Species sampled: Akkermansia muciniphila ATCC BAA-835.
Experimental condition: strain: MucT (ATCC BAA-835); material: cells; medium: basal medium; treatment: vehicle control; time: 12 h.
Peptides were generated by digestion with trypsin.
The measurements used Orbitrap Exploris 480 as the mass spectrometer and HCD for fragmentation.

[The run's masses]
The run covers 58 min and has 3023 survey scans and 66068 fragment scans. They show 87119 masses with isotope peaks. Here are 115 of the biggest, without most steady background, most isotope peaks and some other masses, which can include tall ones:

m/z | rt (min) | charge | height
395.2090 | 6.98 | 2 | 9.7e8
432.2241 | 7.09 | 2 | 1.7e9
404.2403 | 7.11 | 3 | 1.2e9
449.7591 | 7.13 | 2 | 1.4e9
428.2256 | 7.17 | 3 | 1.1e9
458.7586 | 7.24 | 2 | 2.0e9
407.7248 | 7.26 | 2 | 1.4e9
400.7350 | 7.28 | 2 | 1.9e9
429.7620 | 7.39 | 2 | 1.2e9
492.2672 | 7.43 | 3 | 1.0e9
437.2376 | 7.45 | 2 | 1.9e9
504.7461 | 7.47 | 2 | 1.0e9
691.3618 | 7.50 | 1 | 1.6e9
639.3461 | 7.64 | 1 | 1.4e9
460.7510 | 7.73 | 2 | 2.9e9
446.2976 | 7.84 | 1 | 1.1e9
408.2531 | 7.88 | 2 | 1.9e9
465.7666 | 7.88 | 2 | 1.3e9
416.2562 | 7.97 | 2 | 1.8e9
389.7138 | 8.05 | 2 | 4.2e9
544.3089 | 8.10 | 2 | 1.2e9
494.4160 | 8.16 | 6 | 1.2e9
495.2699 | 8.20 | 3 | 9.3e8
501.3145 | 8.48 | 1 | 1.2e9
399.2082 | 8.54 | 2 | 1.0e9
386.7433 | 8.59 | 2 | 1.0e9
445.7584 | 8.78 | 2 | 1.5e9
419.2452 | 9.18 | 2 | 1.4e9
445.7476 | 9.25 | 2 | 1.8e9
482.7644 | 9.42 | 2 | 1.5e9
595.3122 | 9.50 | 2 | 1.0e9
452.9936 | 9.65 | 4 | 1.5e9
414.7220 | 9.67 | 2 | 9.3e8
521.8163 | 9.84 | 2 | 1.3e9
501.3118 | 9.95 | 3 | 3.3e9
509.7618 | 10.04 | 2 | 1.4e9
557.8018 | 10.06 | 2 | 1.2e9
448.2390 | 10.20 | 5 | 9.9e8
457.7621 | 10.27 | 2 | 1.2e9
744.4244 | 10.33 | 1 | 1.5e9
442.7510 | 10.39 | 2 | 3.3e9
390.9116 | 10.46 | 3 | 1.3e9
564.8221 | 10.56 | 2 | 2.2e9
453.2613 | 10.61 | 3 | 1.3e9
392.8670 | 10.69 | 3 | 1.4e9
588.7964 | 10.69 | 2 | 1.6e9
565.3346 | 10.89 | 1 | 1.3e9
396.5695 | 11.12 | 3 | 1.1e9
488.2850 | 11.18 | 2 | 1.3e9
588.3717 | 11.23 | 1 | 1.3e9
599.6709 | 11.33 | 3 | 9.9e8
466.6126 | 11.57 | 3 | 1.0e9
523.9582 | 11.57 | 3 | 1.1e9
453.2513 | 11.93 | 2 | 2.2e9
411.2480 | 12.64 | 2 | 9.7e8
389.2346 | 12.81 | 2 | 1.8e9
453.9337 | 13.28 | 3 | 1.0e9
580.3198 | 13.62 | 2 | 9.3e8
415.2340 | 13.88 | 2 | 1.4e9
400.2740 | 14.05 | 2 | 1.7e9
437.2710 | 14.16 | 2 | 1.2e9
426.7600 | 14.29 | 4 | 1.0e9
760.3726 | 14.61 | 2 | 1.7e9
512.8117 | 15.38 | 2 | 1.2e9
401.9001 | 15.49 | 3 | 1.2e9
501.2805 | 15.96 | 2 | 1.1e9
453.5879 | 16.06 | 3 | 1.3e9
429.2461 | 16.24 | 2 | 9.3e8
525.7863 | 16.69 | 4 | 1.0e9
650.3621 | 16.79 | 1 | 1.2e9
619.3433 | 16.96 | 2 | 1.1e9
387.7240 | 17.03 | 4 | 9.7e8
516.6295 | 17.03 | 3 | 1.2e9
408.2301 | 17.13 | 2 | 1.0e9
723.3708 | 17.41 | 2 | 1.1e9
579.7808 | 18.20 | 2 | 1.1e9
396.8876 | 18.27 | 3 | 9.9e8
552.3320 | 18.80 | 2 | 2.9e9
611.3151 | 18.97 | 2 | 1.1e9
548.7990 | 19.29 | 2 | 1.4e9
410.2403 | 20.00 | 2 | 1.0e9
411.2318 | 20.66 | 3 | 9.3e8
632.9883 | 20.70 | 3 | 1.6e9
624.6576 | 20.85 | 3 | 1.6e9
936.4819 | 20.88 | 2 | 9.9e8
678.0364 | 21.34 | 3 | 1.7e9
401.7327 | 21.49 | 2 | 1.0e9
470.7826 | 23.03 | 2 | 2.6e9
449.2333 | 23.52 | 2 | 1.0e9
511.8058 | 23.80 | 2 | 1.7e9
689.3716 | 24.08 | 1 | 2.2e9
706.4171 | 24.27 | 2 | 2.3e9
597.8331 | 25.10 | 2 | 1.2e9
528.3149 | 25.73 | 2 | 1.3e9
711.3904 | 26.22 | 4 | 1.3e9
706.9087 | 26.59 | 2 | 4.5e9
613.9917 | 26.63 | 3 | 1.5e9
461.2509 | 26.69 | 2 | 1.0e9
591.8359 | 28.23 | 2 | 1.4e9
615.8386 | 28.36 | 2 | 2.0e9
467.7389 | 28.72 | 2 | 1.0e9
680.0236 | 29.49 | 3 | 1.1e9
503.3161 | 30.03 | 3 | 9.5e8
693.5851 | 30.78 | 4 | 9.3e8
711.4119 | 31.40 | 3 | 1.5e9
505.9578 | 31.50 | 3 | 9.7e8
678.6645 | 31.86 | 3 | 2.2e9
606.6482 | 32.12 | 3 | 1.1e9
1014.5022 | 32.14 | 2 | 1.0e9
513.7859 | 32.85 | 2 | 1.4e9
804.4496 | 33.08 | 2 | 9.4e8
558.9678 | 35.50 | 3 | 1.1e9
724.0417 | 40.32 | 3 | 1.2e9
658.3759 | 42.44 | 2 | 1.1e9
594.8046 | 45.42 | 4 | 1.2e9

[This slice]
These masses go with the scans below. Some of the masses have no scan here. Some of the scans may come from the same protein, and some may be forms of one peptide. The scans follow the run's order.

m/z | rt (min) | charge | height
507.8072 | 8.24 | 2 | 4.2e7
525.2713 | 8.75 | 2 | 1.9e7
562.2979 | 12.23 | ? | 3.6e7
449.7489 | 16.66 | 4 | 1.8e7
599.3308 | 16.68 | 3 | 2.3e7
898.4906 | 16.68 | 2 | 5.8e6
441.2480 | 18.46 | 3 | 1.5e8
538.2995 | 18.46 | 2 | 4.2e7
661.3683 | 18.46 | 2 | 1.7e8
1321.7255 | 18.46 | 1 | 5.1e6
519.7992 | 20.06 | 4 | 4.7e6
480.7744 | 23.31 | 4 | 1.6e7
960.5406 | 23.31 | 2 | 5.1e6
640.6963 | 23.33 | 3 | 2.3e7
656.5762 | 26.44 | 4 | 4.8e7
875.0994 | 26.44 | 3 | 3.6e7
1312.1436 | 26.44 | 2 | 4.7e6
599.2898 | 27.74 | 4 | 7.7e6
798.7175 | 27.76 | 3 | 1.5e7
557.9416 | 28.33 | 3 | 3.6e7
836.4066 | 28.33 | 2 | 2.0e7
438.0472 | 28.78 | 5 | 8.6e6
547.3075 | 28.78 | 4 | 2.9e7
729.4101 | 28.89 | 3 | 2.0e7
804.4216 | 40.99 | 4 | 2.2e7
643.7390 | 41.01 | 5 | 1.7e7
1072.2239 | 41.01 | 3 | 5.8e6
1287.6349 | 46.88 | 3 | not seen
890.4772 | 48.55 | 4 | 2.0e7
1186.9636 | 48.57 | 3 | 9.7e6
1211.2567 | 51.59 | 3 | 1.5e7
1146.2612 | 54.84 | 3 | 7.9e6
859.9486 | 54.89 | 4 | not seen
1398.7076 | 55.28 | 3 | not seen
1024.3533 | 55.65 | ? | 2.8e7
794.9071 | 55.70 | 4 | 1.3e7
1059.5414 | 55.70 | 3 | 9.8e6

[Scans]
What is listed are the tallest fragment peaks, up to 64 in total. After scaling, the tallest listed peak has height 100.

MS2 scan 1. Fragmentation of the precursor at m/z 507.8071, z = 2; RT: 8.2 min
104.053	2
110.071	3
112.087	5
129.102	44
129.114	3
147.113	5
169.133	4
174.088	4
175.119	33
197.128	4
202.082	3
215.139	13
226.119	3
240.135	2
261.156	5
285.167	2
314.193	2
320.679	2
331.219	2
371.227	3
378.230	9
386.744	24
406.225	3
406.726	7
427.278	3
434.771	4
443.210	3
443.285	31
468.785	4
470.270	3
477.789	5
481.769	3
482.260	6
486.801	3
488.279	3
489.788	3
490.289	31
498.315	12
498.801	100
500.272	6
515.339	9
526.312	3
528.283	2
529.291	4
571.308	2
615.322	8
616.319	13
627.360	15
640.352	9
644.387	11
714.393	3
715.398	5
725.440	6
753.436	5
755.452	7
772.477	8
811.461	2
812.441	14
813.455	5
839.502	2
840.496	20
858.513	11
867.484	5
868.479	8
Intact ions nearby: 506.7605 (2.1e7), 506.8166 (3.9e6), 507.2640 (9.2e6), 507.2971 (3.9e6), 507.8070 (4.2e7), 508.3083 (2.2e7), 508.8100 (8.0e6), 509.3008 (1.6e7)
Candidate: ELKEAIRR (confidence 99%)
Source protein: Elongation factor G (fusA, B2UMU2)
Peak labels: immonium R-NH3 (112.087), immonium R (129.114), y1 (175.119), a2 (215.139), y2-NH3 (314.193), y2 (331.219), b3 (371.227), y6-NH3^2+ (378.230), y6^2+ (386.744), y3-NH3 (427.278), y7-NH3^2+ (434.771), y7^2+ (443.285), EAIR internal (470.270), b4-H2O (482.260), y4-NH3 (498.315), parent-H2O^2+ (498.801), b4 (500.272), y4 (515.339), b5 (571.308), y5-NH3 (627.360), y5 (644.387), y6-NH3 (755.452), y6 (772.477), b7 (840.496)

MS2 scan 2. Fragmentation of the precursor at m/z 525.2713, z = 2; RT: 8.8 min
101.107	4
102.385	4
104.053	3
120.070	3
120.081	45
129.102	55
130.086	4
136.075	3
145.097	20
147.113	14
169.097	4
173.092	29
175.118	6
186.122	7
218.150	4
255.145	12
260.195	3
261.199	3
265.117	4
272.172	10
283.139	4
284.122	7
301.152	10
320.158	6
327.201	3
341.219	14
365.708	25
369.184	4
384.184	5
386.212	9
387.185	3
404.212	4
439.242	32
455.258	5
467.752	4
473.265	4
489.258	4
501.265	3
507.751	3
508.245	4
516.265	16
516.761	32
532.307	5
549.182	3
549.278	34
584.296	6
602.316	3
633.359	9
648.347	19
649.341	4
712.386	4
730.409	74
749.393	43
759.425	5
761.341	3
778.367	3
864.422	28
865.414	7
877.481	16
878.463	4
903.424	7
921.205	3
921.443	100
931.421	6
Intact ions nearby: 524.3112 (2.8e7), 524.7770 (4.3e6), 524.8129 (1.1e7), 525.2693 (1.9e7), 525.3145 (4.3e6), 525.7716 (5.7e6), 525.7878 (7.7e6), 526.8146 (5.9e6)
Candidate: KGDTVYNPR (confidence 99%)
Source protein: Elongation factor G (fusA, B2UMU2)
Peak labels: a1 (101.107), immonium Y (136.075), b2-NH3 (169.097), y1 (175.118), b2 (186.122), y2-NH3 (255.145), y2 (272.172), b3-H2O (283.139), b3-NH3 (284.122), b3 (301.152), y3-NH3 (369.184), b4-H2O (384.184), y3 (386.212), b5 (501.265), parent-H2O^2+ (516.265), parent-NH3^2+ (516.761), y4 (549.278), y5 (648.347), y6 (749.393), b7-NH3 (761.341), b7 (778.367), y7 (864.422), y8-H2O (903.424), y8 (921.443)
Another precursor seems to contribute: TAFPTKQEK [z=2] - y1 (147.113), b2 (173.092), b3 (320.158), y3 (404.212), y4 (532.307), y5 (633.359), y6 (730.409), y7 (877.481)

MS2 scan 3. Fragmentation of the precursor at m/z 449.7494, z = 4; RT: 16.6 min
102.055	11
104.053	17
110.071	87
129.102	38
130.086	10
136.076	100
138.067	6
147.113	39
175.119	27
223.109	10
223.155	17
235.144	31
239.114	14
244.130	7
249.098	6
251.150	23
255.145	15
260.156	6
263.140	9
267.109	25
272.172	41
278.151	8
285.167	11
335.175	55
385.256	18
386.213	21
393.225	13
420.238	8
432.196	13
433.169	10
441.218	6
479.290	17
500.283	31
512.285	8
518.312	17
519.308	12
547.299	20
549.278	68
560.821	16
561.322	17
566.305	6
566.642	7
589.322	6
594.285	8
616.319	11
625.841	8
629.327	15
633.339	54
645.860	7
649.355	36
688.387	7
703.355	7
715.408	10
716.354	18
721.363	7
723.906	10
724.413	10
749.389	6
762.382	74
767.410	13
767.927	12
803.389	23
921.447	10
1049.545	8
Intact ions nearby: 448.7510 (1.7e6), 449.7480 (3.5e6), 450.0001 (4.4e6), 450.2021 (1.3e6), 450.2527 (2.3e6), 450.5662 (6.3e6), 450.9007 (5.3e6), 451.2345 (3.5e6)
Relative to scan 2, this peptide measures about 746.44 Da heavier. The peaks in common include scan 2's y1, y2, y3, y4, y6 and y8.
Candidate: VYSGVLKKGDTVYNPR (confidence 99%)
Source protein: Elongation factor G (fusA, B2UMU2)
Peak labels: immonium Y (136.076), y1 (175.119), a2 (235.144), SGV internal (244.130), y2-NH3 (255.145), b2 (263.140), y2 (272.172), y3 (386.213), y4 (549.278), y15^3+ (566.305), y15^3+ isotope (566.642), y10^2+ (589.322), y11^2+ (645.860), y13^2+ (723.906), y13^2+ isotope (724.413), y6 (749.389), y14^2+ (767.410), y8 (921.447), y9 (1049.545)
Another precursor seems to contribute: RQYVSSEDIPR [z=3] - b2 (285.167), y3 (385.256), y4 (500.283), b4 (547.299), y5 (629.327), y6 (716.354), b6 (721.363), y7 (803.389)

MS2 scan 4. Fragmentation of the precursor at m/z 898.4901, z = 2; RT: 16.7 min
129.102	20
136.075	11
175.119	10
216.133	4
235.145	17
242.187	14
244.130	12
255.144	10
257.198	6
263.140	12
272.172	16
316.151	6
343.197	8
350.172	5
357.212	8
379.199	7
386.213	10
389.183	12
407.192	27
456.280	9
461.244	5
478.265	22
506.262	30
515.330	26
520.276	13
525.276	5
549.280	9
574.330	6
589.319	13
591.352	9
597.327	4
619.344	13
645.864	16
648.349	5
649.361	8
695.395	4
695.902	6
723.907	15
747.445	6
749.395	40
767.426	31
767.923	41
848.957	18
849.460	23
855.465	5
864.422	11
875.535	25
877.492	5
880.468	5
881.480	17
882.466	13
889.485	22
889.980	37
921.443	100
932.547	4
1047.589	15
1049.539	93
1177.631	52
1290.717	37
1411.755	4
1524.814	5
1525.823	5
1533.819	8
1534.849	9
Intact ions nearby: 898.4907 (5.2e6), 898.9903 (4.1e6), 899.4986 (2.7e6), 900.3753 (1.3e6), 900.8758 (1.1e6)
Same neutral mass as scan 3, at another charge and at about the same time. Shared peaks include that scan's y4, y6, y8, y9, y10^2+, y11^2+, y13^2+ and y14^2+.
Candidate: VYSGVLKKGDTVYNPR (confidence 99%)
Source protein: Elongation factor G (fusA, B2UMU2)
Peak labels: immonium Y (136.075), y1 (175.119), a2 (235.145), LK internal (242.187), SGV internal (244.130), y2-NH3 (255.144), KK internal (257.198), b2 (263.140), y2 (272.172), DTV internal (316.151), b3 (350.172), SGVL internal (357.212), a4 (379.199), y3 (386.213), b4-H2O (389.183), b4 (407.192), a5 (478.265), b5 (506.262), y9^2+ (525.276), y4 (549.280), y10^2+ (589.319), a6 (591.352), b6 (619.344), y11^2+ (645.864), y5 (648.349), y12^2+ (695.395), y12^2+ isotope (695.902), y13^2+ (723.907), b7 (747.445), y6 (749.395), y14^2+ (767.426), y14^2+ isotope (767.923), y15^2+ (848.957), y15^2+ isotope (849.460), y7 (864.422), b8 (875.535), parent-H2O^2+ (889.485), parent-NH3^2+ (889.980), y8 (921.443), b9 (932.547), b10 (1047.589), y9 (1049.539), y10 (1177.631), y11 (1290.717), b14 (1524.814), b14 isotope (1525.823), y14 (1533.819)

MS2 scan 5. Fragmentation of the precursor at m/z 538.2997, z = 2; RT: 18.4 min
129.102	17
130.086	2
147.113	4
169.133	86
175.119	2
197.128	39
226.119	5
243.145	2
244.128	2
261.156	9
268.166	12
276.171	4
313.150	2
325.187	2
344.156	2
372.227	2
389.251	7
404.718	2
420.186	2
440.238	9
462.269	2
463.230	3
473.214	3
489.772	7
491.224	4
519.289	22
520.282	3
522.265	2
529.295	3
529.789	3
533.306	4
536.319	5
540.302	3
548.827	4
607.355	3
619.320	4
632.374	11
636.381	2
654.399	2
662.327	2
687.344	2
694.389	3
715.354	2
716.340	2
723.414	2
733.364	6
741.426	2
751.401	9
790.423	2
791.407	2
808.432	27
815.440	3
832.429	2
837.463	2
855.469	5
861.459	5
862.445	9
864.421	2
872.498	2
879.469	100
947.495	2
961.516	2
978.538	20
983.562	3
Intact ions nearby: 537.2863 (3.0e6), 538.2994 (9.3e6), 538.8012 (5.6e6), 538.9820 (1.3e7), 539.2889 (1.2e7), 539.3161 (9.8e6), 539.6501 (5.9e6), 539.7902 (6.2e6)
Candidate: PVAGGSAFKNK (confidence 99%)
Source protein: Elongation factor G (fusA, B2UMU2)
Peak labels: y1-H2O (129.102), y1-NH3 (130.086), y1 (147.113), a2 (169.133), b2 (197.128), y2-H2O (243.145), y2-NH3 (244.128), y2 (261.156), b3 (268.166), FK internal (276.171), b4 (325.187), y3-NH3 (372.227), y3 (389.251), y8^2+ (404.718), y9^2+ (440.238), y10^2+ (489.772), y4-NH3 (519.289), b7-H2O (522.265), parent-H2O^2+ (529.295), parent-NH3^2+ (529.789), y4 (536.319), y5 (607.355), b8 (687.344), y6 (694.389), y8-H2O (790.423), y8-NH3 (791.407), y8 (808.432), b9 (815.440), y9-H2O (861.459), y9-NH3 (862.445), y9 (879.469), y10-NH3 (961.516), y10 (978.538)

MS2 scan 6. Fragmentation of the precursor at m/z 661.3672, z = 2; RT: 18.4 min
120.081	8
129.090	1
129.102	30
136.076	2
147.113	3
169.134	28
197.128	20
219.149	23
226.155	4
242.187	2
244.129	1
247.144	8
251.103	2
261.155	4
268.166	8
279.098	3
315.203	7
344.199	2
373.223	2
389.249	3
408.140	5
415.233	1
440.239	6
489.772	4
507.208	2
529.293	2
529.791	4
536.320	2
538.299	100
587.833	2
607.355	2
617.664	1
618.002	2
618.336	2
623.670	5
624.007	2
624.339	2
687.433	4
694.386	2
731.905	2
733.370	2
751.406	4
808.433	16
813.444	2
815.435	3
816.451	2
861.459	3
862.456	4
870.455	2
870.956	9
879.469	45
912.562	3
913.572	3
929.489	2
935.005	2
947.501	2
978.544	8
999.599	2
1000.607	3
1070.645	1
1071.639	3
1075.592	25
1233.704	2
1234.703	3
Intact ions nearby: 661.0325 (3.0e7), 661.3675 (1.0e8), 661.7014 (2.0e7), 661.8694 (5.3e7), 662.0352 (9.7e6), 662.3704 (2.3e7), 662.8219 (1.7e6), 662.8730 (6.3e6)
Compared with scan 5, the neutral mass is about 246.13 Da heavier. The two peak together, so the shorter may have broken off the longer in the ion source. Recurring here: that scan's y4, y5, y6, y8, y9, y9^2+, y10 and y10^2+.
Candidate: FVPVAGGSAFKNK (confidence 99%)
Source protein: Elongation factor G (fusA, B2UMU2)
Peak labels: immonium F (120.081), y1-H2O (129.102), y1 (147.113), VP-CO internal (169.134), VP internal (197.128), a2 (219.149), y2-NH3 (244.129), b2 (247.144), y2 (261.155), PVA internal (268.166), b3 (344.199), y3 (389.249), y9^2+ (440.239), y10^2+ (489.772), y11-H2O^2+ (529.293), y11-NH3^2+ (529.791), y4 (536.320), y11^2+ (538.299), y12^2+ (587.833), y5 (607.355), y6 (694.386), y7 (751.406), y8 (808.433), y9-H2O (861.459), y9 (879.469), y10 (978.544), y11 (1075.592)
Another precursor seems to contribute: IKDYEVYASPKPFKPAK [z=3] - b2 (242.187), y3 (315.203), y8 (912.562), y9 (999.599), y11 (1233.704)

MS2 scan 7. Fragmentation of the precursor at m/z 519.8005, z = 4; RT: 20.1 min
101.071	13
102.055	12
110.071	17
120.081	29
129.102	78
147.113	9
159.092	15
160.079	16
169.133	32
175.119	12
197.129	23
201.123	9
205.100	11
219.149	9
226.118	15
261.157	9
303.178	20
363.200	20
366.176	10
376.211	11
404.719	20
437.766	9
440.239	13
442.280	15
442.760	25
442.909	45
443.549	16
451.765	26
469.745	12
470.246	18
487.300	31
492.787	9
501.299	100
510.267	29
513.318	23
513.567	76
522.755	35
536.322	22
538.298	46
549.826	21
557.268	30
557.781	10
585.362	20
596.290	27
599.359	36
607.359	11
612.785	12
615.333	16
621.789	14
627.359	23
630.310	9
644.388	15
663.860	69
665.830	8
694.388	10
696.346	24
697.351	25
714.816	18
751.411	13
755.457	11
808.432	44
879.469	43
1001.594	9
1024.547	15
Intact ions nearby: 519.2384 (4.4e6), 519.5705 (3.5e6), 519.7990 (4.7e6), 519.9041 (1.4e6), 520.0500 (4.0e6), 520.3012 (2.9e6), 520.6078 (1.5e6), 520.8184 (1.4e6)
Relative to scan 6, this peptide measures about 754.45 Da heavier. Shared peaks include scan 6's y4, y5, y6, y7, y8, y9, y9^2+ and y11^2+. Shifted by that mass: scan 6's b2 to 1001.594 (b9 here).
Candidate: RATIANKFVPVAGGSAFKNK (confidence 99%)
Source protein: Elongation factor G (fusA, B2UMU2)
Peak labels: immonium F (120.081), y1-H2O (129.102), y1 (147.113), y2 (261.157), y7^2+ (376.211), y8^2+ (404.719), y9^2+ (440.239), b4 (442.280), b8-H2O^2+ (442.760), b8^2+ (451.765), b9-NH3^2+ (492.787), b9^2+ (501.299), b5 (513.318), y4 (536.322), y11^2+ (538.298), b10^2+ (549.826), b11^2+ (599.359), y5 (607.359), b6 (627.359), y6 (694.388), y7 (751.411), b7 (755.457), y8 (808.432), y9 (879.469), b9 (1001.594)

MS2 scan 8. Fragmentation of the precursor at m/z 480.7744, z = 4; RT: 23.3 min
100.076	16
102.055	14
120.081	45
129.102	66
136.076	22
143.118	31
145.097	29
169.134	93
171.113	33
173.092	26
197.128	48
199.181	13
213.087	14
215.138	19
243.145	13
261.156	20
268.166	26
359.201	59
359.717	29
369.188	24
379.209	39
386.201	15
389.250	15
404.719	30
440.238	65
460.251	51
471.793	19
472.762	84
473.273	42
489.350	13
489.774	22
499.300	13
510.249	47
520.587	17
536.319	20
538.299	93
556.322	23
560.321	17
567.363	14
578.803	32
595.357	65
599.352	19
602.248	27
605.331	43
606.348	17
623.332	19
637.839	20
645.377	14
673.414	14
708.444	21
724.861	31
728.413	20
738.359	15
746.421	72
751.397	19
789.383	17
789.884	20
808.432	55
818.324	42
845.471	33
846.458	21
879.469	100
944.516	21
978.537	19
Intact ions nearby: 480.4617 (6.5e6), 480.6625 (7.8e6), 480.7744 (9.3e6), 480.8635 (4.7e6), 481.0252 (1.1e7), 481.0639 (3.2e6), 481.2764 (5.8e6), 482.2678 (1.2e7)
Relative to scan 7, the neutral mass is about 156.10 Da lighter. The peaks in common include scan 7's y2, y4, y8, y8^2+, y9, y9^2+ and y11^2+. Moved by the same mass: scan 7's b7 to 599.352 (b6 here).
Candidate: ATIANKFVPVAGGSAFKNK (confidence 99%)
Source protein: Elongation factor G (fusA, B2UMU2)
Peak labels: immonium F (120.081), y1-H2O (129.102), a2 (145.097), b2 (173.092), y2-H2O (243.145), y2 (261.156), b3-H2O (268.166), y11^3+ (359.201), y3 (389.250), y8^2+ (404.719), y9^2+ (440.238), y10^2+ (489.774), y4 (536.319), y11^2+ (538.299), b6 (599.352), b13-NH3^2+ (605.331), b7-H2O (728.413), b7 (746.421), y8 (808.432), y9 (879.469), y10 (978.537)
Another precursor seems to contribute: RGDSGETDLMFGR [z=3] - y3 (379.209), y4 (510.249), y5 (623.332), y6 (738.359), b8 (818.324)

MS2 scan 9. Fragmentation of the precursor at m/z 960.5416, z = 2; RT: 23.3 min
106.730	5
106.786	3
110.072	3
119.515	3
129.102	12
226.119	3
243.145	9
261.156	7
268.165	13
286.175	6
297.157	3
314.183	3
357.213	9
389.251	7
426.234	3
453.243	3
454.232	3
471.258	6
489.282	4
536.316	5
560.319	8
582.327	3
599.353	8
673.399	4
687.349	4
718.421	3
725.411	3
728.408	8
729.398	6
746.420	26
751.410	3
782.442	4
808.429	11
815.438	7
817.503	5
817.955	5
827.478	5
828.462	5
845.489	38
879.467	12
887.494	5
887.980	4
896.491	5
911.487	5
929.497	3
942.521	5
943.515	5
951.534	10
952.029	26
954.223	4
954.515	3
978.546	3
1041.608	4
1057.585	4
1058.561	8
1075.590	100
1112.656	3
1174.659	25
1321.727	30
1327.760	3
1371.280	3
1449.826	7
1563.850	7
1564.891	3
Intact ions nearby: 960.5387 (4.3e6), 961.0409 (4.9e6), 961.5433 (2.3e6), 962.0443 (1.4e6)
The same neutral mass as scan 8, in a different charge state and at about the same time. Recurring here: scan 8's b6, b7, y2, y3, y4, y8, y9 and y10.
Candidate: ATIANKFVPVAGGSAFKNK (confidence 99%)
Source protein: Elongation factor G (fusA, B2UMU2)
Peak labels: y1-H2O (129.102), y2-H2O (243.145), y2 (261.156), b3-H2O (268.165), b3 (286.175), ANK internal (314.183), b4 (357.213), y3 (389.251), b5-H2O (453.243), b5-NH3 (454.232), b5 (471.258), NKFV internal (489.282), y4 (536.316), b6-NH3 (582.327), b6 (599.353), a7 (718.421), y14^2+ (725.411), b7-H2O (728.408), b7-NH3 (729.398), b7 (746.420), y7 (751.410), y15^2+ (782.442), y8 (808.429), y16^2+ (817.955), b8-H2O (827.478), b8-NH3 (828.462), b8 (845.489), y9 (879.467), b18^2+ (887.494), parent-H2O^2+ (951.534), parent-NH3^2+ (952.029), y10 (978.546), b10 (1041.608), y11-H2O (1057.585), y11-NH3 (1058.561), y11 (1075.590), b11 (1112.656), y12 (1174.659), y13 (1321.727), y14 (1449.826), y15 (1563.850)

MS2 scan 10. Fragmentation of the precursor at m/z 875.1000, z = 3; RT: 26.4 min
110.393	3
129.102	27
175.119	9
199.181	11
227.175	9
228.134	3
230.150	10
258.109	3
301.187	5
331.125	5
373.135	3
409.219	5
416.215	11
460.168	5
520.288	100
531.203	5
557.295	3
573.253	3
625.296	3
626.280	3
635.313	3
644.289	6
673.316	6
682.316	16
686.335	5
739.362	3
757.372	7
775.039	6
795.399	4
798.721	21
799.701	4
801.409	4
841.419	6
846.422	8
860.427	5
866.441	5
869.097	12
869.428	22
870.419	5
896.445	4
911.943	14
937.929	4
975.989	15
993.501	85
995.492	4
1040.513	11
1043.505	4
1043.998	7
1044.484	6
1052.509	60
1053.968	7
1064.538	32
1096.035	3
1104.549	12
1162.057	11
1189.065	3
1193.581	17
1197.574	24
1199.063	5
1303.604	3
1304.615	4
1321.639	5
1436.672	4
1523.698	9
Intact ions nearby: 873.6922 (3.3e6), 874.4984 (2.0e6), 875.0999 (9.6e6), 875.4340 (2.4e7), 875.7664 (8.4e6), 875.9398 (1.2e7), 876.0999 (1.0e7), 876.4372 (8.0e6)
Candidate: TKADQEKMSNALGRLSEEDPTFR (confidence 90%)
Source protein: Elongation factor G (fusA, B2UMU2)
Peak labels: y1 (175.119), b2 (230.150), QE internal (258.109), b3 (301.187), DQE internal (373.135), b4 (416.215), y4 (520.288), y5 (635.313), b6 (673.316), b14-NH3^2+ (757.372), y20^3+ (775.039), y21^3+ (798.721), b7 (801.409), y22^3+ (841.419), y15^2+ (846.422), parent-H2O^3+ (869.097), parent-NH3^3+ (869.428), y16^2+ (911.943), y17^2+ (975.989), y18^2+ (1040.513), b19-H2O^2+ (1043.505), b19-NH3^2+ (1043.998), b19^2+ (1052.509), y19-NH3^2+ (1096.035), y19^2+ (1104.549), y20^2+ (1162.057), y21-NH3^2+ (1189.065), y21^2+ (1197.574)

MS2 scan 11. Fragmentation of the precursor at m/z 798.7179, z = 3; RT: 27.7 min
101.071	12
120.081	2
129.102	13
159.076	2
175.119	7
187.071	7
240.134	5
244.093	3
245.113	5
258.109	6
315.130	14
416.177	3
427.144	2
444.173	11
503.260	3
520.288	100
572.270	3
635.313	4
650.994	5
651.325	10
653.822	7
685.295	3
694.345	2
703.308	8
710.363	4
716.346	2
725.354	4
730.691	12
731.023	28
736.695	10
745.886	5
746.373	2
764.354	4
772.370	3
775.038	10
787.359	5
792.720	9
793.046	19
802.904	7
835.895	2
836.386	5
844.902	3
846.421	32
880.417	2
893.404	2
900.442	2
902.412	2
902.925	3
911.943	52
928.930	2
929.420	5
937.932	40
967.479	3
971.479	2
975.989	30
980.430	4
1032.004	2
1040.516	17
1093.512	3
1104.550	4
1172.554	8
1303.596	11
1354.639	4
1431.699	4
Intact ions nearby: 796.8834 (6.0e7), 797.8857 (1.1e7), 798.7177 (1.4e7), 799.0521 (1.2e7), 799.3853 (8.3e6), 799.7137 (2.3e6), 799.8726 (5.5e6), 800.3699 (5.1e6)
Against scan 10, this peptide measures about 229.15 Da lighter. Shared peaks include scan 10's y4, y5, y15^2+, y16^2+, y17^2+, y18^2+, y19^2+ and y20^3+. Shifted by that mass, divided by the ion's charge: scan 10's b4 to 187.071 (b2 here), b6 to 444.173 (b4 here), b7 to 572.270 (b5 here), b19^2+ to 937.932 (b17^2+ here).
Candidate: ADQEKMSNALGRLSEEDPTFR (confidence 99%)
Source protein: Elongation factor G (fusA, B2UMU2)
Peak labels: immonium Q (101.071), immonium F (120.081), a2 (159.076), y1 (175.119), b2 (187.071), DQ internal (244.093), QE internal (258.109), b3 (315.130), a4 (416.177), b4-NH3 (427.144), b4 (444.173), y4-NH3 (503.260), y4 (520.288), b5 (572.270), y5 (635.313), b12^2+ (651.325), y11^2+ (653.822), b6-H2O (685.295), b6 (703.308), y12^2+ (710.363), y19^3+ (736.695), y13^2+ (745.886), y6 (764.354), y20^3+ (775.038), parent-H2O^3+ (792.720), parent-NH3^3+ (793.046), y14^2+ (802.904), y15^2+ (846.421), b16^2+ (880.417), y7 (893.404), y16-H2O^2+ (902.925), y16^2+ (911.943), b17-H2O^2+ (928.930), b17-NH3^2+ (929.420), b17^2+ (937.932), y17-NH3^2+ (967.479), y17^2+ (975.989), y8 (980.430), y18-NH3^2+ (1032.004), y18^2+ (1040.516), y9 (1093.512), y19^2+ (1104.550)

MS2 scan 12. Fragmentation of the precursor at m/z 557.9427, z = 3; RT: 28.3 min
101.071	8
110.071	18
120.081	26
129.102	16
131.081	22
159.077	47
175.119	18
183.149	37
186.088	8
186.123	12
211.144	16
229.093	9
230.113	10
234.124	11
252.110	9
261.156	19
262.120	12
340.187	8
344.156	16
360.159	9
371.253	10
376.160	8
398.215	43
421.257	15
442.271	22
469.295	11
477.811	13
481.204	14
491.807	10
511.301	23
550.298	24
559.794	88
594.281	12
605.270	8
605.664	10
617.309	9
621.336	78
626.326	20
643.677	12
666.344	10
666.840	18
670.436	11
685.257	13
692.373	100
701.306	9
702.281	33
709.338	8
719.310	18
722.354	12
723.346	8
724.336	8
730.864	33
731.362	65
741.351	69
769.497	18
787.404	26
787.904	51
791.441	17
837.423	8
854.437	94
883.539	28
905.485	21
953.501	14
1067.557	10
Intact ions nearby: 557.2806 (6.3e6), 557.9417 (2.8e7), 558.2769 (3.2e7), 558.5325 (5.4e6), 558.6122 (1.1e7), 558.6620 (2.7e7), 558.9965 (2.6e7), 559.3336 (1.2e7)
Candidate: TGANFNNVLDDIHNK (confidence 99%)
Source protein: Elongation factor G (fusA, B2UMU2)
Peak labels: immonium H (110.071), immonium F (120.081), y1-H2O (129.102), y2^2+ (131.081), b2 (159.077), b3 (230.113), y2 (261.156), b4 (344.156), NFN internal (376.160), y3 (398.215), DDIH internal (481.204), y4 (511.301), b6 (605.270), y5 (626.326), b7-H2O (701.306), b7-NH3 (702.281), b7 (719.310), y6-H2O (723.346), y6 (741.351), y7 (854.437), y8 (953.501), y9 (1067.557)
Another precursor seems to contribute: KKGVLSGVNVAAEVFR [z=3] - y1 (175.119), y3 (421.257), y4 (550.298), y5 (621.336), y6 (692.373), b8 (769.497), y7 (791.441), b9 (883.539), y8 (905.485)

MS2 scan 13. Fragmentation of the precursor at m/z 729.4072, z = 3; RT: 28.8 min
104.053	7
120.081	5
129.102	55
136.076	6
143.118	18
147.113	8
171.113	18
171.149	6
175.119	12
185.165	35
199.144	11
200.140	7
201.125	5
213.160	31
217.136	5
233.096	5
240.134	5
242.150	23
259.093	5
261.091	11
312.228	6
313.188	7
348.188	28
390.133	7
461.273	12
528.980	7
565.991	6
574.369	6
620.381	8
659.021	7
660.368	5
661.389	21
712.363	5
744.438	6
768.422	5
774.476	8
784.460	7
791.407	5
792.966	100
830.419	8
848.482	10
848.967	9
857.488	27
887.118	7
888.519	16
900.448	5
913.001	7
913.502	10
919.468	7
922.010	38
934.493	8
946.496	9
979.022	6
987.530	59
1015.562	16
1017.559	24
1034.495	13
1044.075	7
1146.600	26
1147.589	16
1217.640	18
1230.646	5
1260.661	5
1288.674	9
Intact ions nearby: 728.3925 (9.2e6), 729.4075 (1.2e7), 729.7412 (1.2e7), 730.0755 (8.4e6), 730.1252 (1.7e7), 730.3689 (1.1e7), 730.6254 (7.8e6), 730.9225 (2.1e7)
Candidate: VLMEEPFTPKELKEAIRR (confidence 90%)
Source protein: Elongation factor G (fusA, B2UMU2)
Peak labels: immonium M (104.053), immonium F (120.081), y1 (175.119), a2 (185.165), b2 (213.160), ME-CO internal (233.096), EE internal (259.093), ME internal (261.091), MEE internal (390.133), y10^2+ (620.381), y12^2+ (744.438), y13-NH3^2+ (784.460), y13^2+ (792.966), y14-H2O^2+ (848.482), y14-NH3^2+ (848.967), y14^2+ (857.488), y15-H2O^2+ (913.001), y15-NH3^2+ (913.502), y15^2+ (922.010), y16-NH3^2+ (979.022), y16^2+ (987.530), y17^2+ (1044.075)

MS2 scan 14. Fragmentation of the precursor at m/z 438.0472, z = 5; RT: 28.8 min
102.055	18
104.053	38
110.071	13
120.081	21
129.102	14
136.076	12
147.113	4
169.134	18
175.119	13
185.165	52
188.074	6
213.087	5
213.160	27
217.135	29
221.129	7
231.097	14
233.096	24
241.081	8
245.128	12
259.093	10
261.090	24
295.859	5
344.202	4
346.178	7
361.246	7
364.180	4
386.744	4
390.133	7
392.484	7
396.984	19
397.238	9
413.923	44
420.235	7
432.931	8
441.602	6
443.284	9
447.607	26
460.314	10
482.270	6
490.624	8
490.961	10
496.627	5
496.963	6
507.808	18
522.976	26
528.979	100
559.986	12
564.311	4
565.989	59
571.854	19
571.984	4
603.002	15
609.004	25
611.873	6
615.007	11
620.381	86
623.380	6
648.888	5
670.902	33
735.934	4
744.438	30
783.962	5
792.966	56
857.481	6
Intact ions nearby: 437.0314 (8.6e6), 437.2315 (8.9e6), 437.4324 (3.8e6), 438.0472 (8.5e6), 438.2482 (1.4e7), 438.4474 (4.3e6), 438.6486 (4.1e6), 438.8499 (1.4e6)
The same neutral mass as scan 13, at another charge and at about the same time. Recurring here: that scan's b2, y1, y10^2+, y12^2+, y13^2+ and y14^2+.
Candidate: VLMEEPFTPKELKEAIRR (confidence 99%)
Source protein: Elongation factor G (fusA, B2UMU2)
Peak labels: immonium E (102.055), immonium M (104.053), immonium F (120.081), y1 (175.119), a2 (185.165), b2 (213.160), PF-CO internal (217.135), EE-CO internal (231.097), ME-CO internal (233.096), EE-H2O internal (241.081), PF internal (245.128), EE internal (259.093), ME internal (261.090), y7^3+ (295.859), b3 (344.202), PFT internal (346.178), y6^2+ (386.744), MEE internal (390.133), y10^3+ (413.923), y7^2+ (443.284), y11^3+ (447.607), y12^3+ (496.627), y12^3+ isotope (496.963), y8^2+ (507.808), y13^3+ (528.979), y9^2+ (571.854), y10-NH3^2+ (611.873), y15^3+ (615.007), y10^2+ (620.381), y11^2+ (670.902), y12-NH3^2+ (735.934), y12^2+ (744.438), y13-H2O^2+ (783.962), y13^2+ (792.966), y14^2+ (857.481)

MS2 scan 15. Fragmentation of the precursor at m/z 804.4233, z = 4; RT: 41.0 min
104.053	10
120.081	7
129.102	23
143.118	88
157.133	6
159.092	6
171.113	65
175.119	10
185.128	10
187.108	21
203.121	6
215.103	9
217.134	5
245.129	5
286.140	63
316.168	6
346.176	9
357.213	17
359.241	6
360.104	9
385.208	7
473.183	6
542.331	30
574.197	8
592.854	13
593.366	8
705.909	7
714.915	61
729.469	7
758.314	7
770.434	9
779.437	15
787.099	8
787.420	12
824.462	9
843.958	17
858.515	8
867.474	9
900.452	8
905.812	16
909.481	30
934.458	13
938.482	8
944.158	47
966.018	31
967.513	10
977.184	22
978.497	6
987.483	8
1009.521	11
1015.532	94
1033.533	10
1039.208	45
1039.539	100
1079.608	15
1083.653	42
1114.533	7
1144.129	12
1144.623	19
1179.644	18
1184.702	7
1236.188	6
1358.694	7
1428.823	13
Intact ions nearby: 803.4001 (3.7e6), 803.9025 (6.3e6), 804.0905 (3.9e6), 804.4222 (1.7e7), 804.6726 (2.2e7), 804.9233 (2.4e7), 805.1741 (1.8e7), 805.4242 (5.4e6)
Candidate: VADVDDELAEKVLMEEPFTPKELKEAIR (confidence 99%)
Source protein: Elongation factor G (fusA, B2UMU2)
Peak labels: immonium M (104.053), immonium F (120.081), a2 (143.118), LA-CO internal (157.133), b2 (171.113), y1 (175.119), LA internal (185.128), DV-CO internal (187.108), DV internal (215.103), PF-CO internal (217.134), PF internal (245.129), b3 (286.140), PFT internal (346.176), a4 (357.213), y3 (359.241), DDE internal (360.104), b4 (385.208), y9^2+ (542.331), y10^2+ (592.854), y12-H2O^2+ (705.909), y12^2+ (714.915), y6 (729.469), y13-H2O^2+ (770.434), y13^2+ (779.437), y21^3+ (824.462), y14^2+ (843.958), y7 (858.515), y22^3+ (867.474), y23^3+ (905.812), y15^2+ (909.481), y24^3+ (944.158), y16^2+ (966.018), y25^3+ (977.184), y26^3+ (1015.532), y27^3+ (1039.208), y27^3+ isotope (1039.539), y18^2+ (1079.608), y9 (1083.653), y19^2+ (1144.129), y19^2+ isotope (1144.623), y20^2+ (1179.644), y10 (1184.702), y21^2+ (1236.188), y12 (1428.823)

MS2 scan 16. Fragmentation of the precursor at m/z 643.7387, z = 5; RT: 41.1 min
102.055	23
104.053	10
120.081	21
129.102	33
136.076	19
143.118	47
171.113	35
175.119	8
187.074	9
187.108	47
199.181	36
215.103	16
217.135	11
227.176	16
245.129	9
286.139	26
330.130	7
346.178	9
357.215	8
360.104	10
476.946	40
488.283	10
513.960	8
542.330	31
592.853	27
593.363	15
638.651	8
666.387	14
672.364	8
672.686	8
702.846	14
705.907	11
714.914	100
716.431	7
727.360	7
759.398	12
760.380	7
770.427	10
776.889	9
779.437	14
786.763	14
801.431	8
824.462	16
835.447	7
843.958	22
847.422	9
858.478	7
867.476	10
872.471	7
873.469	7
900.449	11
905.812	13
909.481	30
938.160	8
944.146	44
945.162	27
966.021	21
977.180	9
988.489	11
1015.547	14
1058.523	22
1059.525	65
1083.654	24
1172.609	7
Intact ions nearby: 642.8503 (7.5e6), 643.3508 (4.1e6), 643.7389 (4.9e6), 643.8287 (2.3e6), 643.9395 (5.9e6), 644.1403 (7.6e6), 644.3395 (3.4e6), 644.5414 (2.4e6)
Same neutral mass as scan 15, in a different charge state and at about the same time. The peaks in common include scan 15's y13^2+, y14^2+, y15^2+, y16^2+, y21^3+, y22^3+, y23^3+ and y25^3+.
Candidate: VADVDDELAEKVLMEEPFTPKELKEAIR (confidence 99%)
Source protein: Elongation factor G (fusA, B2UMU2)
Peak labels: immonium E (102.055), immonium M (104.053), immonium F (120.081), a2 (143.118), b2 (171.113), y1 (175.119), DV-CO internal (187.108), DV internal (215.103), PF-CO internal (217.135), PF internal (245.129), b3 (286.139), DVD internal (330.130), PFT internal (346.178), EKV internal (357.215), DDE internal (360.104), y12^3+ (476.946), y4 (488.283), y9^2+ (542.330), y10^2+ (592.853), y11^2+ (666.387), y12-H2O^2+ (705.907), y12^2+ (714.914), y13-H2O^2+ (770.427), y13^2+ (779.437), y20^3+ (786.763), y21^3+ (824.462), y14-NH3^2+ (835.447), y14^2+ (843.958), y22^3+ (867.476), y23^3+ (905.812), y15^2+ (909.481), y16^2+ (966.021), y25^3+ (977.180), y17^2+ (1015.547), y9 (1083.654)

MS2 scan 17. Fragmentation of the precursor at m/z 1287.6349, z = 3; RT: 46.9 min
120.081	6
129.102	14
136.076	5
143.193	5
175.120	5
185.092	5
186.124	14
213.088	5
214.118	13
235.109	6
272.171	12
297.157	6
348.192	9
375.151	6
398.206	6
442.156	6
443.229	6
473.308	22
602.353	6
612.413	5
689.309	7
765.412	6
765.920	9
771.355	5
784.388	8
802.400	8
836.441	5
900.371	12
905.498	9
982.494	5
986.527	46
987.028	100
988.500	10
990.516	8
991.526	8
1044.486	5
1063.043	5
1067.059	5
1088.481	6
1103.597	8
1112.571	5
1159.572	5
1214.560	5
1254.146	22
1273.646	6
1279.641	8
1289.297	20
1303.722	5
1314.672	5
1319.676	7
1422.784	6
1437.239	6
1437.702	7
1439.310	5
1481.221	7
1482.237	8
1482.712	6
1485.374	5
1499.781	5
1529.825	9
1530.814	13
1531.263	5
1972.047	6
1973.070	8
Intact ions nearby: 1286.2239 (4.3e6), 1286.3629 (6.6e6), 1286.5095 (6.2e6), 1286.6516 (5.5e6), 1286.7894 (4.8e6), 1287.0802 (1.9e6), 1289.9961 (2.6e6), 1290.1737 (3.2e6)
Candidate: NVTTGDTITSPDNDICLEPPTFPETVISMAVEPKTK (confidence 90%)
Source protein: Elongation factor G (fusA, B2UMU2)
Peak labels: immonium F (120.081), y1-H2O (129.102), a2 (186.124), b2 (214.118), b3-H2O (297.157), TTGD internal (375.151), b4-H2O (398.206), PDND internal (442.156), PPTF internal (443.229), y4 (473.308), y5 (602.353), b7 (689.309), y14^2+ (765.412), y14^2+ isotope (765.920), b8-H2O (784.388), b8 (802.400), y18^2+ (986.527), y18^2+ isotope (987.028), y9 (990.516), y9 isotope (991.526), y10 (1103.597), y12 (1303.722), y14 (1529.825), y18 (1972.047)

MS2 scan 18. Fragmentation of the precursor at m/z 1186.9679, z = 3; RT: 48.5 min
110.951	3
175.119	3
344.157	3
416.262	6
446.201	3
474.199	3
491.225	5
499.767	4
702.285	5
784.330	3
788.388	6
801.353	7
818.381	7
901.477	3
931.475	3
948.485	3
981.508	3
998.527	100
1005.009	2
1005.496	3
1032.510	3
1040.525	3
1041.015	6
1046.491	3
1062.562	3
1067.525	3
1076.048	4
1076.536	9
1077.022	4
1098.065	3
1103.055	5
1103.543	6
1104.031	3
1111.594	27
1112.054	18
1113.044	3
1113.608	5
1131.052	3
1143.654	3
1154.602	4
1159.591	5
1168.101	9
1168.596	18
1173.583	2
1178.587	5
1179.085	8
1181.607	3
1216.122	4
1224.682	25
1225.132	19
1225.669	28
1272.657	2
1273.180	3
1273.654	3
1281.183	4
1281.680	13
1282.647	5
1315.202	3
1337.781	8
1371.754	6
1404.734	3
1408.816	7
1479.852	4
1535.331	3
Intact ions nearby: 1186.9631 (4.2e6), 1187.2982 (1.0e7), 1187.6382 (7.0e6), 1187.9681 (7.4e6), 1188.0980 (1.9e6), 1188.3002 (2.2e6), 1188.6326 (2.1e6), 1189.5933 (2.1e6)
Candidate: TGANFNNVLDDIHNKLGANAAAILIPIGAEDQLR (confidence 90%)
Source protein: Elongation factor G (fusA, B2UMU2)
Peak labels: y1 (175.119), b4 (344.157), y3 (416.262), b5-NH3 (474.199), b5 (491.225), y9^2+ (499.767), b7-NH3 (702.285), y7 (788.388), b8-NH3 (801.353), b8 (818.381), y8 (901.477), b9 (931.475), y9-NH3 (981.508), y9 (998.527), b20^2+ (1040.525), b10 (1046.491), b21-NH3^2+ (1067.525), b23-NH3^2+ (1159.591), b23^2+ (1168.101), b23^2+ isotope (1168.596), b24-NH3^2+ (1216.122), y11 (1224.682), b25-NH3^2+ (1272.657), b25^2+ (1281.183), y12 (1337.781), y13 (1408.816), y14 (1479.852)

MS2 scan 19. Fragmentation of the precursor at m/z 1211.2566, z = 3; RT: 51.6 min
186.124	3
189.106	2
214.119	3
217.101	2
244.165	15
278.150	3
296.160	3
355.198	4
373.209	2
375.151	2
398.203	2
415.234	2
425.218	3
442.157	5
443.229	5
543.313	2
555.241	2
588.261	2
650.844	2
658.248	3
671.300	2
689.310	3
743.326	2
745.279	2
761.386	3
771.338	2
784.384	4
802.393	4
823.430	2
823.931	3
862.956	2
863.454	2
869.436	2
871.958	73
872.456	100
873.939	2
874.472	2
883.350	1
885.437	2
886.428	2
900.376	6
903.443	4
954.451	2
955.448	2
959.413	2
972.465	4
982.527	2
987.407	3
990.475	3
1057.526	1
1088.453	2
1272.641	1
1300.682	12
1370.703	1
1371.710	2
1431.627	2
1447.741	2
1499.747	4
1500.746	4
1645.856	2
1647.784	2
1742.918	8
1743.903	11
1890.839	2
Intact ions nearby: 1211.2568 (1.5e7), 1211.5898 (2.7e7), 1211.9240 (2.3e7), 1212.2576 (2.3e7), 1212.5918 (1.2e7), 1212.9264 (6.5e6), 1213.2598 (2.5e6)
Compared with scan 17, the neutral mass is about 229.13 Da lighter. Recurring here: scan 17's b2, b7 and b8. Shifted by that mass: that scan's y4 to 244.165 (y2 here), y5 to 373.209 (y3 here), y9 to 761.386 (y7 here), y10 to 874.472 (y8 here), y14 to 1300.682 (y12 here).
Candidate: NVTTGDTITSPDNDICLEPPTFPETVISMAVEPK (confidence 90%)
Source protein: Elongation factor G (fusA, B2UMU2)
Peak labels: a2 (186.124), IC-CO internal (189.106), b2 (214.119), IC internal (217.101), y2 (244.165), PPT-H2O internal (278.150), PPT internal (296.160), y3-H2O (355.198), y3 (373.209), TTGD internal (375.151), b4-H2O (398.203), PDND internal (442.157), PPTF internal (443.229), y5 (543.313), PDNDI internal (555.241), b6 (588.261), y12^2+ (650.844), PDNDIC internal (658.248), b7-H2O (671.300), b7 (689.310), y7 (761.386), b8-H2O (784.384), b8 (802.393), y15^2+ (823.430), y15^2+ isotope (823.931), y16-H2O^2+ (862.956), y16-H2O^2+ isotope (863.454), y16^2+ (871.958), y16^2+ isotope (872.456), y8 (874.472), b9-H2O (885.437), b9 (903.443), b10-H2O (972.465), b10 (990.475), y12 (1300.682), b14 (1431.627), y13 (1447.741), y15 (1645.856), y16 (1742.918)

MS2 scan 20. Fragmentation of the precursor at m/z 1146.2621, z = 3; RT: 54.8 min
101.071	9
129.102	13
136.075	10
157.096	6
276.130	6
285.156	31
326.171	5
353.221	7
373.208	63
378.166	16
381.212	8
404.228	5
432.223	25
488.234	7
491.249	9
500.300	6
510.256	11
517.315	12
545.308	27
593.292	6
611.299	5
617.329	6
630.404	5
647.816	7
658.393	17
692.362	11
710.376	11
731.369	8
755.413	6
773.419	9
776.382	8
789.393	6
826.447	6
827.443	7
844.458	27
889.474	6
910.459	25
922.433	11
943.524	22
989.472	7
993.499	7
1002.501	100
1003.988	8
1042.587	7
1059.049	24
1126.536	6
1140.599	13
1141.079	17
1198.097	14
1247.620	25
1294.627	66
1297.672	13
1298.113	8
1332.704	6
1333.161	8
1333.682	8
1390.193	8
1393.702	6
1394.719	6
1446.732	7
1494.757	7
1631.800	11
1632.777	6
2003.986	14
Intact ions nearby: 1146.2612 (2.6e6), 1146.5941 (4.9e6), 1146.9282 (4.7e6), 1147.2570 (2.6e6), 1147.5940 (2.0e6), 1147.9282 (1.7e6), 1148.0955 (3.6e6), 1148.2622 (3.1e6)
Candidate: GVQFLLDAVVDYLPSPVETVPAHAESTLDPEK (confidence 99%)
Source protein: Elongation factor G (fusA, B2UMU2)
Peak labels: immonium Q (101.071), a2 (129.102), immonium Y (136.075), b2 (157.096), b3 (285.156), PVE internal (326.171), y3 (373.208), VDY internal (378.166), PSPV internal (381.212), a4 (404.228), b4 (432.223), y4 (488.234), VDYL internal (491.249), PSPVE internal (510.256), a5 (517.315), b5 (545.308), PSPVET internal (611.299), y12^2+ (647.816), b6 (658.393), b7-H2O (755.413), b7 (773.419), y7 (789.393), b8-H2O (826.447), b8-H2O isotope (827.443), b8 (844.458), y17^2+ (910.459), b9 (943.524), y9 (989.472), y19-H2O^2+ (993.499), y19^2+ (1002.501), b10 (1042.587), y20^2+ (1059.049), y10 (1126.536), y22^2+ (1198.097), y23^2+ (1247.620), y12 (1294.627), y26^2+ (1390.193), y13 (1393.702), y27^2+ (1446.732), y14 (1494.757), y19 (2003.986)

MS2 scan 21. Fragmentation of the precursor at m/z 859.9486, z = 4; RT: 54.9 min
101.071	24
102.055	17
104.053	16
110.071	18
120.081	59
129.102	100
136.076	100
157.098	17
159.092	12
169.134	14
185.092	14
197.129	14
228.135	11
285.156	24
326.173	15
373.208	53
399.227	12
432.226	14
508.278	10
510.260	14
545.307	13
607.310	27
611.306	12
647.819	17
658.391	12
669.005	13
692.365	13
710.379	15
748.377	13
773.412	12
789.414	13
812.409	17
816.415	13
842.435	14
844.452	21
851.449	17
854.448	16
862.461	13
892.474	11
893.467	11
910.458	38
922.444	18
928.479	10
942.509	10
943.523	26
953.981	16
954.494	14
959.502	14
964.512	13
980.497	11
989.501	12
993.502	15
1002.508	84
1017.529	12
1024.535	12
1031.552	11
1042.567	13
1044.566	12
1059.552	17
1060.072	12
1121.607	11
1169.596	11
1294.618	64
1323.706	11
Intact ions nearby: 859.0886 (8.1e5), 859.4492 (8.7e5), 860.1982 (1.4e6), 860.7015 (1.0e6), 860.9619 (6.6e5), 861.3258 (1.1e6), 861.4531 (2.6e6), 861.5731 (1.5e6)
The same neutral mass as scan 20, at another charge and at about the same time. Shared peaks include scan 20's b7, b8, b9, y3, y12, y12^2+, y17^2+ and y19^2+.
Candidate: GVQFLLDAVVDYLPSPVETVPAHAESTLDPEK (confidence 90%)
Source protein: Elongation factor G (fusA, B2UMU2)
Peak labels: immonium Q (101.071), immonium E (102.055), immonium H (110.071), immonium F (120.081), a2 (129.102), immonium Y (136.076), b2 (157.098), PV-CO internal (169.134), PS internal (185.092), PV internal (197.129), VQ internal (228.135), b3 (285.156), PVE internal (326.173), y3 (373.208), LDAV internal (399.227), b4 (432.226), PSPVE internal (510.260), b5 (545.307), y17^3+ (607.310), PSPVET internal (611.306), y12^2+ (647.819), b6 (658.391), b7 (773.412), y7 (789.414), y15^2+ (812.409), b8 (844.452), y17^2+ (910.458), b9 (943.523), y18^2+ (953.981), y19-H2O^2+ (993.502), y19^2+ (1002.508), y12 (1294.618)

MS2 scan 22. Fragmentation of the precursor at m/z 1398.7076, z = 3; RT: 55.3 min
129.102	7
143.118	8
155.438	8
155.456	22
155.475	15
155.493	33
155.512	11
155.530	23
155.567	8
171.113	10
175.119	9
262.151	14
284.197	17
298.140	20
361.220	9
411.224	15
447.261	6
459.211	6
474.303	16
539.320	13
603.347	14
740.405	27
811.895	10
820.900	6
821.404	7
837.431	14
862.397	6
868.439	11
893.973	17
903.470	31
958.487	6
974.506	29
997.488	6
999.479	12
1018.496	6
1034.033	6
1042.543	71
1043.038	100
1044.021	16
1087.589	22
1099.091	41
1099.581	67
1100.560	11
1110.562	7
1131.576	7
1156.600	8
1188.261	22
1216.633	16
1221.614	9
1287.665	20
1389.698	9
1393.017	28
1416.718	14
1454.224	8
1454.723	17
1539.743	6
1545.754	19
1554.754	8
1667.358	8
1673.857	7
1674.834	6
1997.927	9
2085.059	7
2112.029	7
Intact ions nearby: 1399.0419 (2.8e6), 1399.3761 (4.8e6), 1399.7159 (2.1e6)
Candidate: AVIYADNDRLGSTYTIEDIPAELKEEAELAYHELVSR (confidence 99%)
Source protein: Elongation factor G (fusA, B2UMU2)
Peak labels: a2 (143.118), b2 (171.113), y1 (175.119), y2 (262.151), b3 (284.197), PAE internal (298.140), y3 (361.220), IPAE internal (411.224), b4 (447.261), TIED internal (459.211), y4 (474.303), PAELK internal (539.320), y5 (603.347), y6 (740.405), b15-H2O^2+ (811.895), b15^2+ (820.900), b15^2+ isotope (821.404), y14^2+ (837.431), b8 (862.397), b16-H2O^2+ (868.439), y15^2+ (893.973), y7 (903.470), y16^2+ (958.487), y8 (974.506), b18^2+ (999.479), b9 (1018.496), y18-NH3^2+ (1034.033), y18^2+ (1042.543), y18^2+ isotope (1043.038), y9 (1087.589), y19^2+ (1099.091), b10 (1131.576), y20^2+ (1156.600), y10 (1216.633), y11 (1287.665), b25^2+ (1389.698), parent-NH3^3+ (1393.017), y12 (1416.718), b26^2+ (1454.224), b26^2+ isotope (1454.723), b14 (1539.743), y13 (1545.754), y14 (1673.857)

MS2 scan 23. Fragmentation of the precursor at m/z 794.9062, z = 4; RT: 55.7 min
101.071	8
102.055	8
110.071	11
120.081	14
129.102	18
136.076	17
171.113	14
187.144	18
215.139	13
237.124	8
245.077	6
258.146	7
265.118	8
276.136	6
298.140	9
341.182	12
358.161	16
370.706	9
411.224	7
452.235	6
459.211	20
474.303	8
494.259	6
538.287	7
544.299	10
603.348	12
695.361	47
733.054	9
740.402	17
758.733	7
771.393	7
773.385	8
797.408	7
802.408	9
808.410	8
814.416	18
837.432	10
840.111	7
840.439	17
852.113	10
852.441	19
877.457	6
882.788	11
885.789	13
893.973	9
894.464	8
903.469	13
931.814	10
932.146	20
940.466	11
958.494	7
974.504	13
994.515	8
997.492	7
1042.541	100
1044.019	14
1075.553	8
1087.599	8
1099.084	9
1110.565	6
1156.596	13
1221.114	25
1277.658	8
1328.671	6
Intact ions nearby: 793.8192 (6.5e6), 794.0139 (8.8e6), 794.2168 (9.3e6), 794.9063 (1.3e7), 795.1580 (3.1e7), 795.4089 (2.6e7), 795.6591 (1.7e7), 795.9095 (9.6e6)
Compared with scan 22, the neutral mass is about 1017.51 Da lighter. Shared peaks include that scan's y8, y9, y14^2+, y15^2+, y16^2+, y18^2+, y19^2+ and y20^2+.
Candidate: LGSTYTIEDIPAELKEEAELAYHELVSR (confidence 99%)
Source protein: Elongation factor G (fusA, B2UMU2)
Peak labels: immonium E (102.055), immonium H (110.071), immonium Y (136.076), b2 (171.113), TI-CO internal (187.144), TI internal (215.139), TY-CO internal (237.124), ED internal (245.077), b3 (258.146), TY internal (265.118), PAE internal (298.140), b4-H2O (341.182), IED internal (358.161), y6^2+ (370.706), IPAE internal (411.224), y7^2+ (452.235), TIED internal (459.211), y4 (474.303), y9^2+ (544.299), y5 (603.348), y18^3+ (695.361), y19^3+ (733.054), y6 (740.402), y20^3+ (771.393), y13^2+ (773.385), y21^3+ (814.416), y14^2+ (837.432), y22^3+ (852.113), y22^3+ isotope (852.441), y23^3+ (885.789), y15^2+ (893.973), y7 (903.469), y16^2+ (958.494), y8 (974.504), y18^2+ (1042.541), y9 (1087.599), y19^2+ (1099.084), y20^2+ (1156.596), y21^2+ (1221.114), y22^2+ (1277.658)

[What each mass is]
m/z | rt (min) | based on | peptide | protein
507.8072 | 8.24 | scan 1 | ELKEAIRR | fusA
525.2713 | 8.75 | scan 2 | KGDTVYNPR | fusA
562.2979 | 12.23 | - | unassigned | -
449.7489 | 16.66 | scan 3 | VYSGVLKKGDTVYNPR | fusA
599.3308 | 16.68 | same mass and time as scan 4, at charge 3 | VYSGVLKKGDTVYNPR | fusA
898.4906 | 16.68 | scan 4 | VYSGVLKKGDTVYNPR | fusA
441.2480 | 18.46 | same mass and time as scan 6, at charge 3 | FVPVAGGSAFKNK | fusA
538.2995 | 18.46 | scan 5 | PVAGGSAFKNK | fusA
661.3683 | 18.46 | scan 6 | FVPVAGGSAFKNK | fusA
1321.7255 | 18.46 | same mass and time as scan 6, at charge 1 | FVPVAGGSAFKNK | fusA
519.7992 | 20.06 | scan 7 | RATIANKFVPVAGGSAFKNK | fusA
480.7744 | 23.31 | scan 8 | ATIANKFVPVAGGSAFKNK | fusA
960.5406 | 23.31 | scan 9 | ATIANKFVPVAGGSAFKNK | fusA
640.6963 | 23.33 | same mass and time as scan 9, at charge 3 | ATIANKFVPVAGGSAFKNK | fusA
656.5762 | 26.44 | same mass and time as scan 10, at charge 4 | TKADQEKMSNALGRLSEEDPTFR | fusA
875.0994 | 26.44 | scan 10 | TKADQEKMSNALGRLSEEDPTFR | fusA
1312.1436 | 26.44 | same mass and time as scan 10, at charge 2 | TKADQEKMSNALGRLSEEDPTFR | fusA
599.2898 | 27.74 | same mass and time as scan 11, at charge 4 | ADQEKMSNALGRLSEEDPTFR | fusA
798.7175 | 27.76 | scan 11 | ADQEKMSNALGRLSEEDPTFR | fusA
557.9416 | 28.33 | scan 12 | TGANFNNVLDDIHNK | fusA
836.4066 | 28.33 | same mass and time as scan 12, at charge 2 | TGANFNNVLDDIHNK | fusA
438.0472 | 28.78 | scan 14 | VLMEEPFTPKELKEAIRR | fusA
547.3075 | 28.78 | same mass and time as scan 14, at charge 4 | VLMEEPFTPKELKEAIRR | fusA
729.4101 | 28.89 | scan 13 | VLMEEPFTPKELKEAIRR | fusA
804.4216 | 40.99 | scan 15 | VADVDDELAEKVLMEEPFTPKELKEAIR | fusA
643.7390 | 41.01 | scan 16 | VADVDDELAEKVLMEEPFTPKELKEAIR | fusA
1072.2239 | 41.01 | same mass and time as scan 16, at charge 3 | VADVDDELAEKVLMEEPFTPKELKEAIR | fusA
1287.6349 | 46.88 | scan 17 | NVTTGDTITSPDNDICLEPPTFPETVISMAVEPKTK | fusA
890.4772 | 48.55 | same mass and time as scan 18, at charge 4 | TGANFNNVLDDIHNKLGANAAAILIPIGAEDQLR | fusA
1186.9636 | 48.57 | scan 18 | TGANFNNVLDDIHNKLGANAAAILIPIGAEDQLR | fusA
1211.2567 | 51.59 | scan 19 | NVTTGDTITSPDNDICLEPPTFPETVISMAVEPK | fusA
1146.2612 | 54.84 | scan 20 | GVQFLLDAVVDYLPSPVETVPAHAESTLDPEK | fusA
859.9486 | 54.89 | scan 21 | GVQFLLDAVVDYLPSPVETVPAHAESTLDPEK | fusA
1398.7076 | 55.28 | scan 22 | AVIYADNDRLGSTYTIEDIPAELKEEAELAYHELVSR | fusA
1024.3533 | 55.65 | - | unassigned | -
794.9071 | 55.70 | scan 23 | LGSTYTIEDIPAELKEEAELAYHELVSR | fusA
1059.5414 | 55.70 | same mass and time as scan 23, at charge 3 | LGSTYTIEDIPAELKEEAELAYHELVSR | fusA

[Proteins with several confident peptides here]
- Scans 1, 2, 3, 4, 5, 6, 7, 8, 9, 10, 11, 12, 13, 14, 15, 16, 17, 18, 19, 20, 21, 22 and 23: 18 peptides of Elongation factor G (fusA, B2UMU2). These scans cover residues 161-194, 204-320, 353-368 and 405-461 of its 715 residues.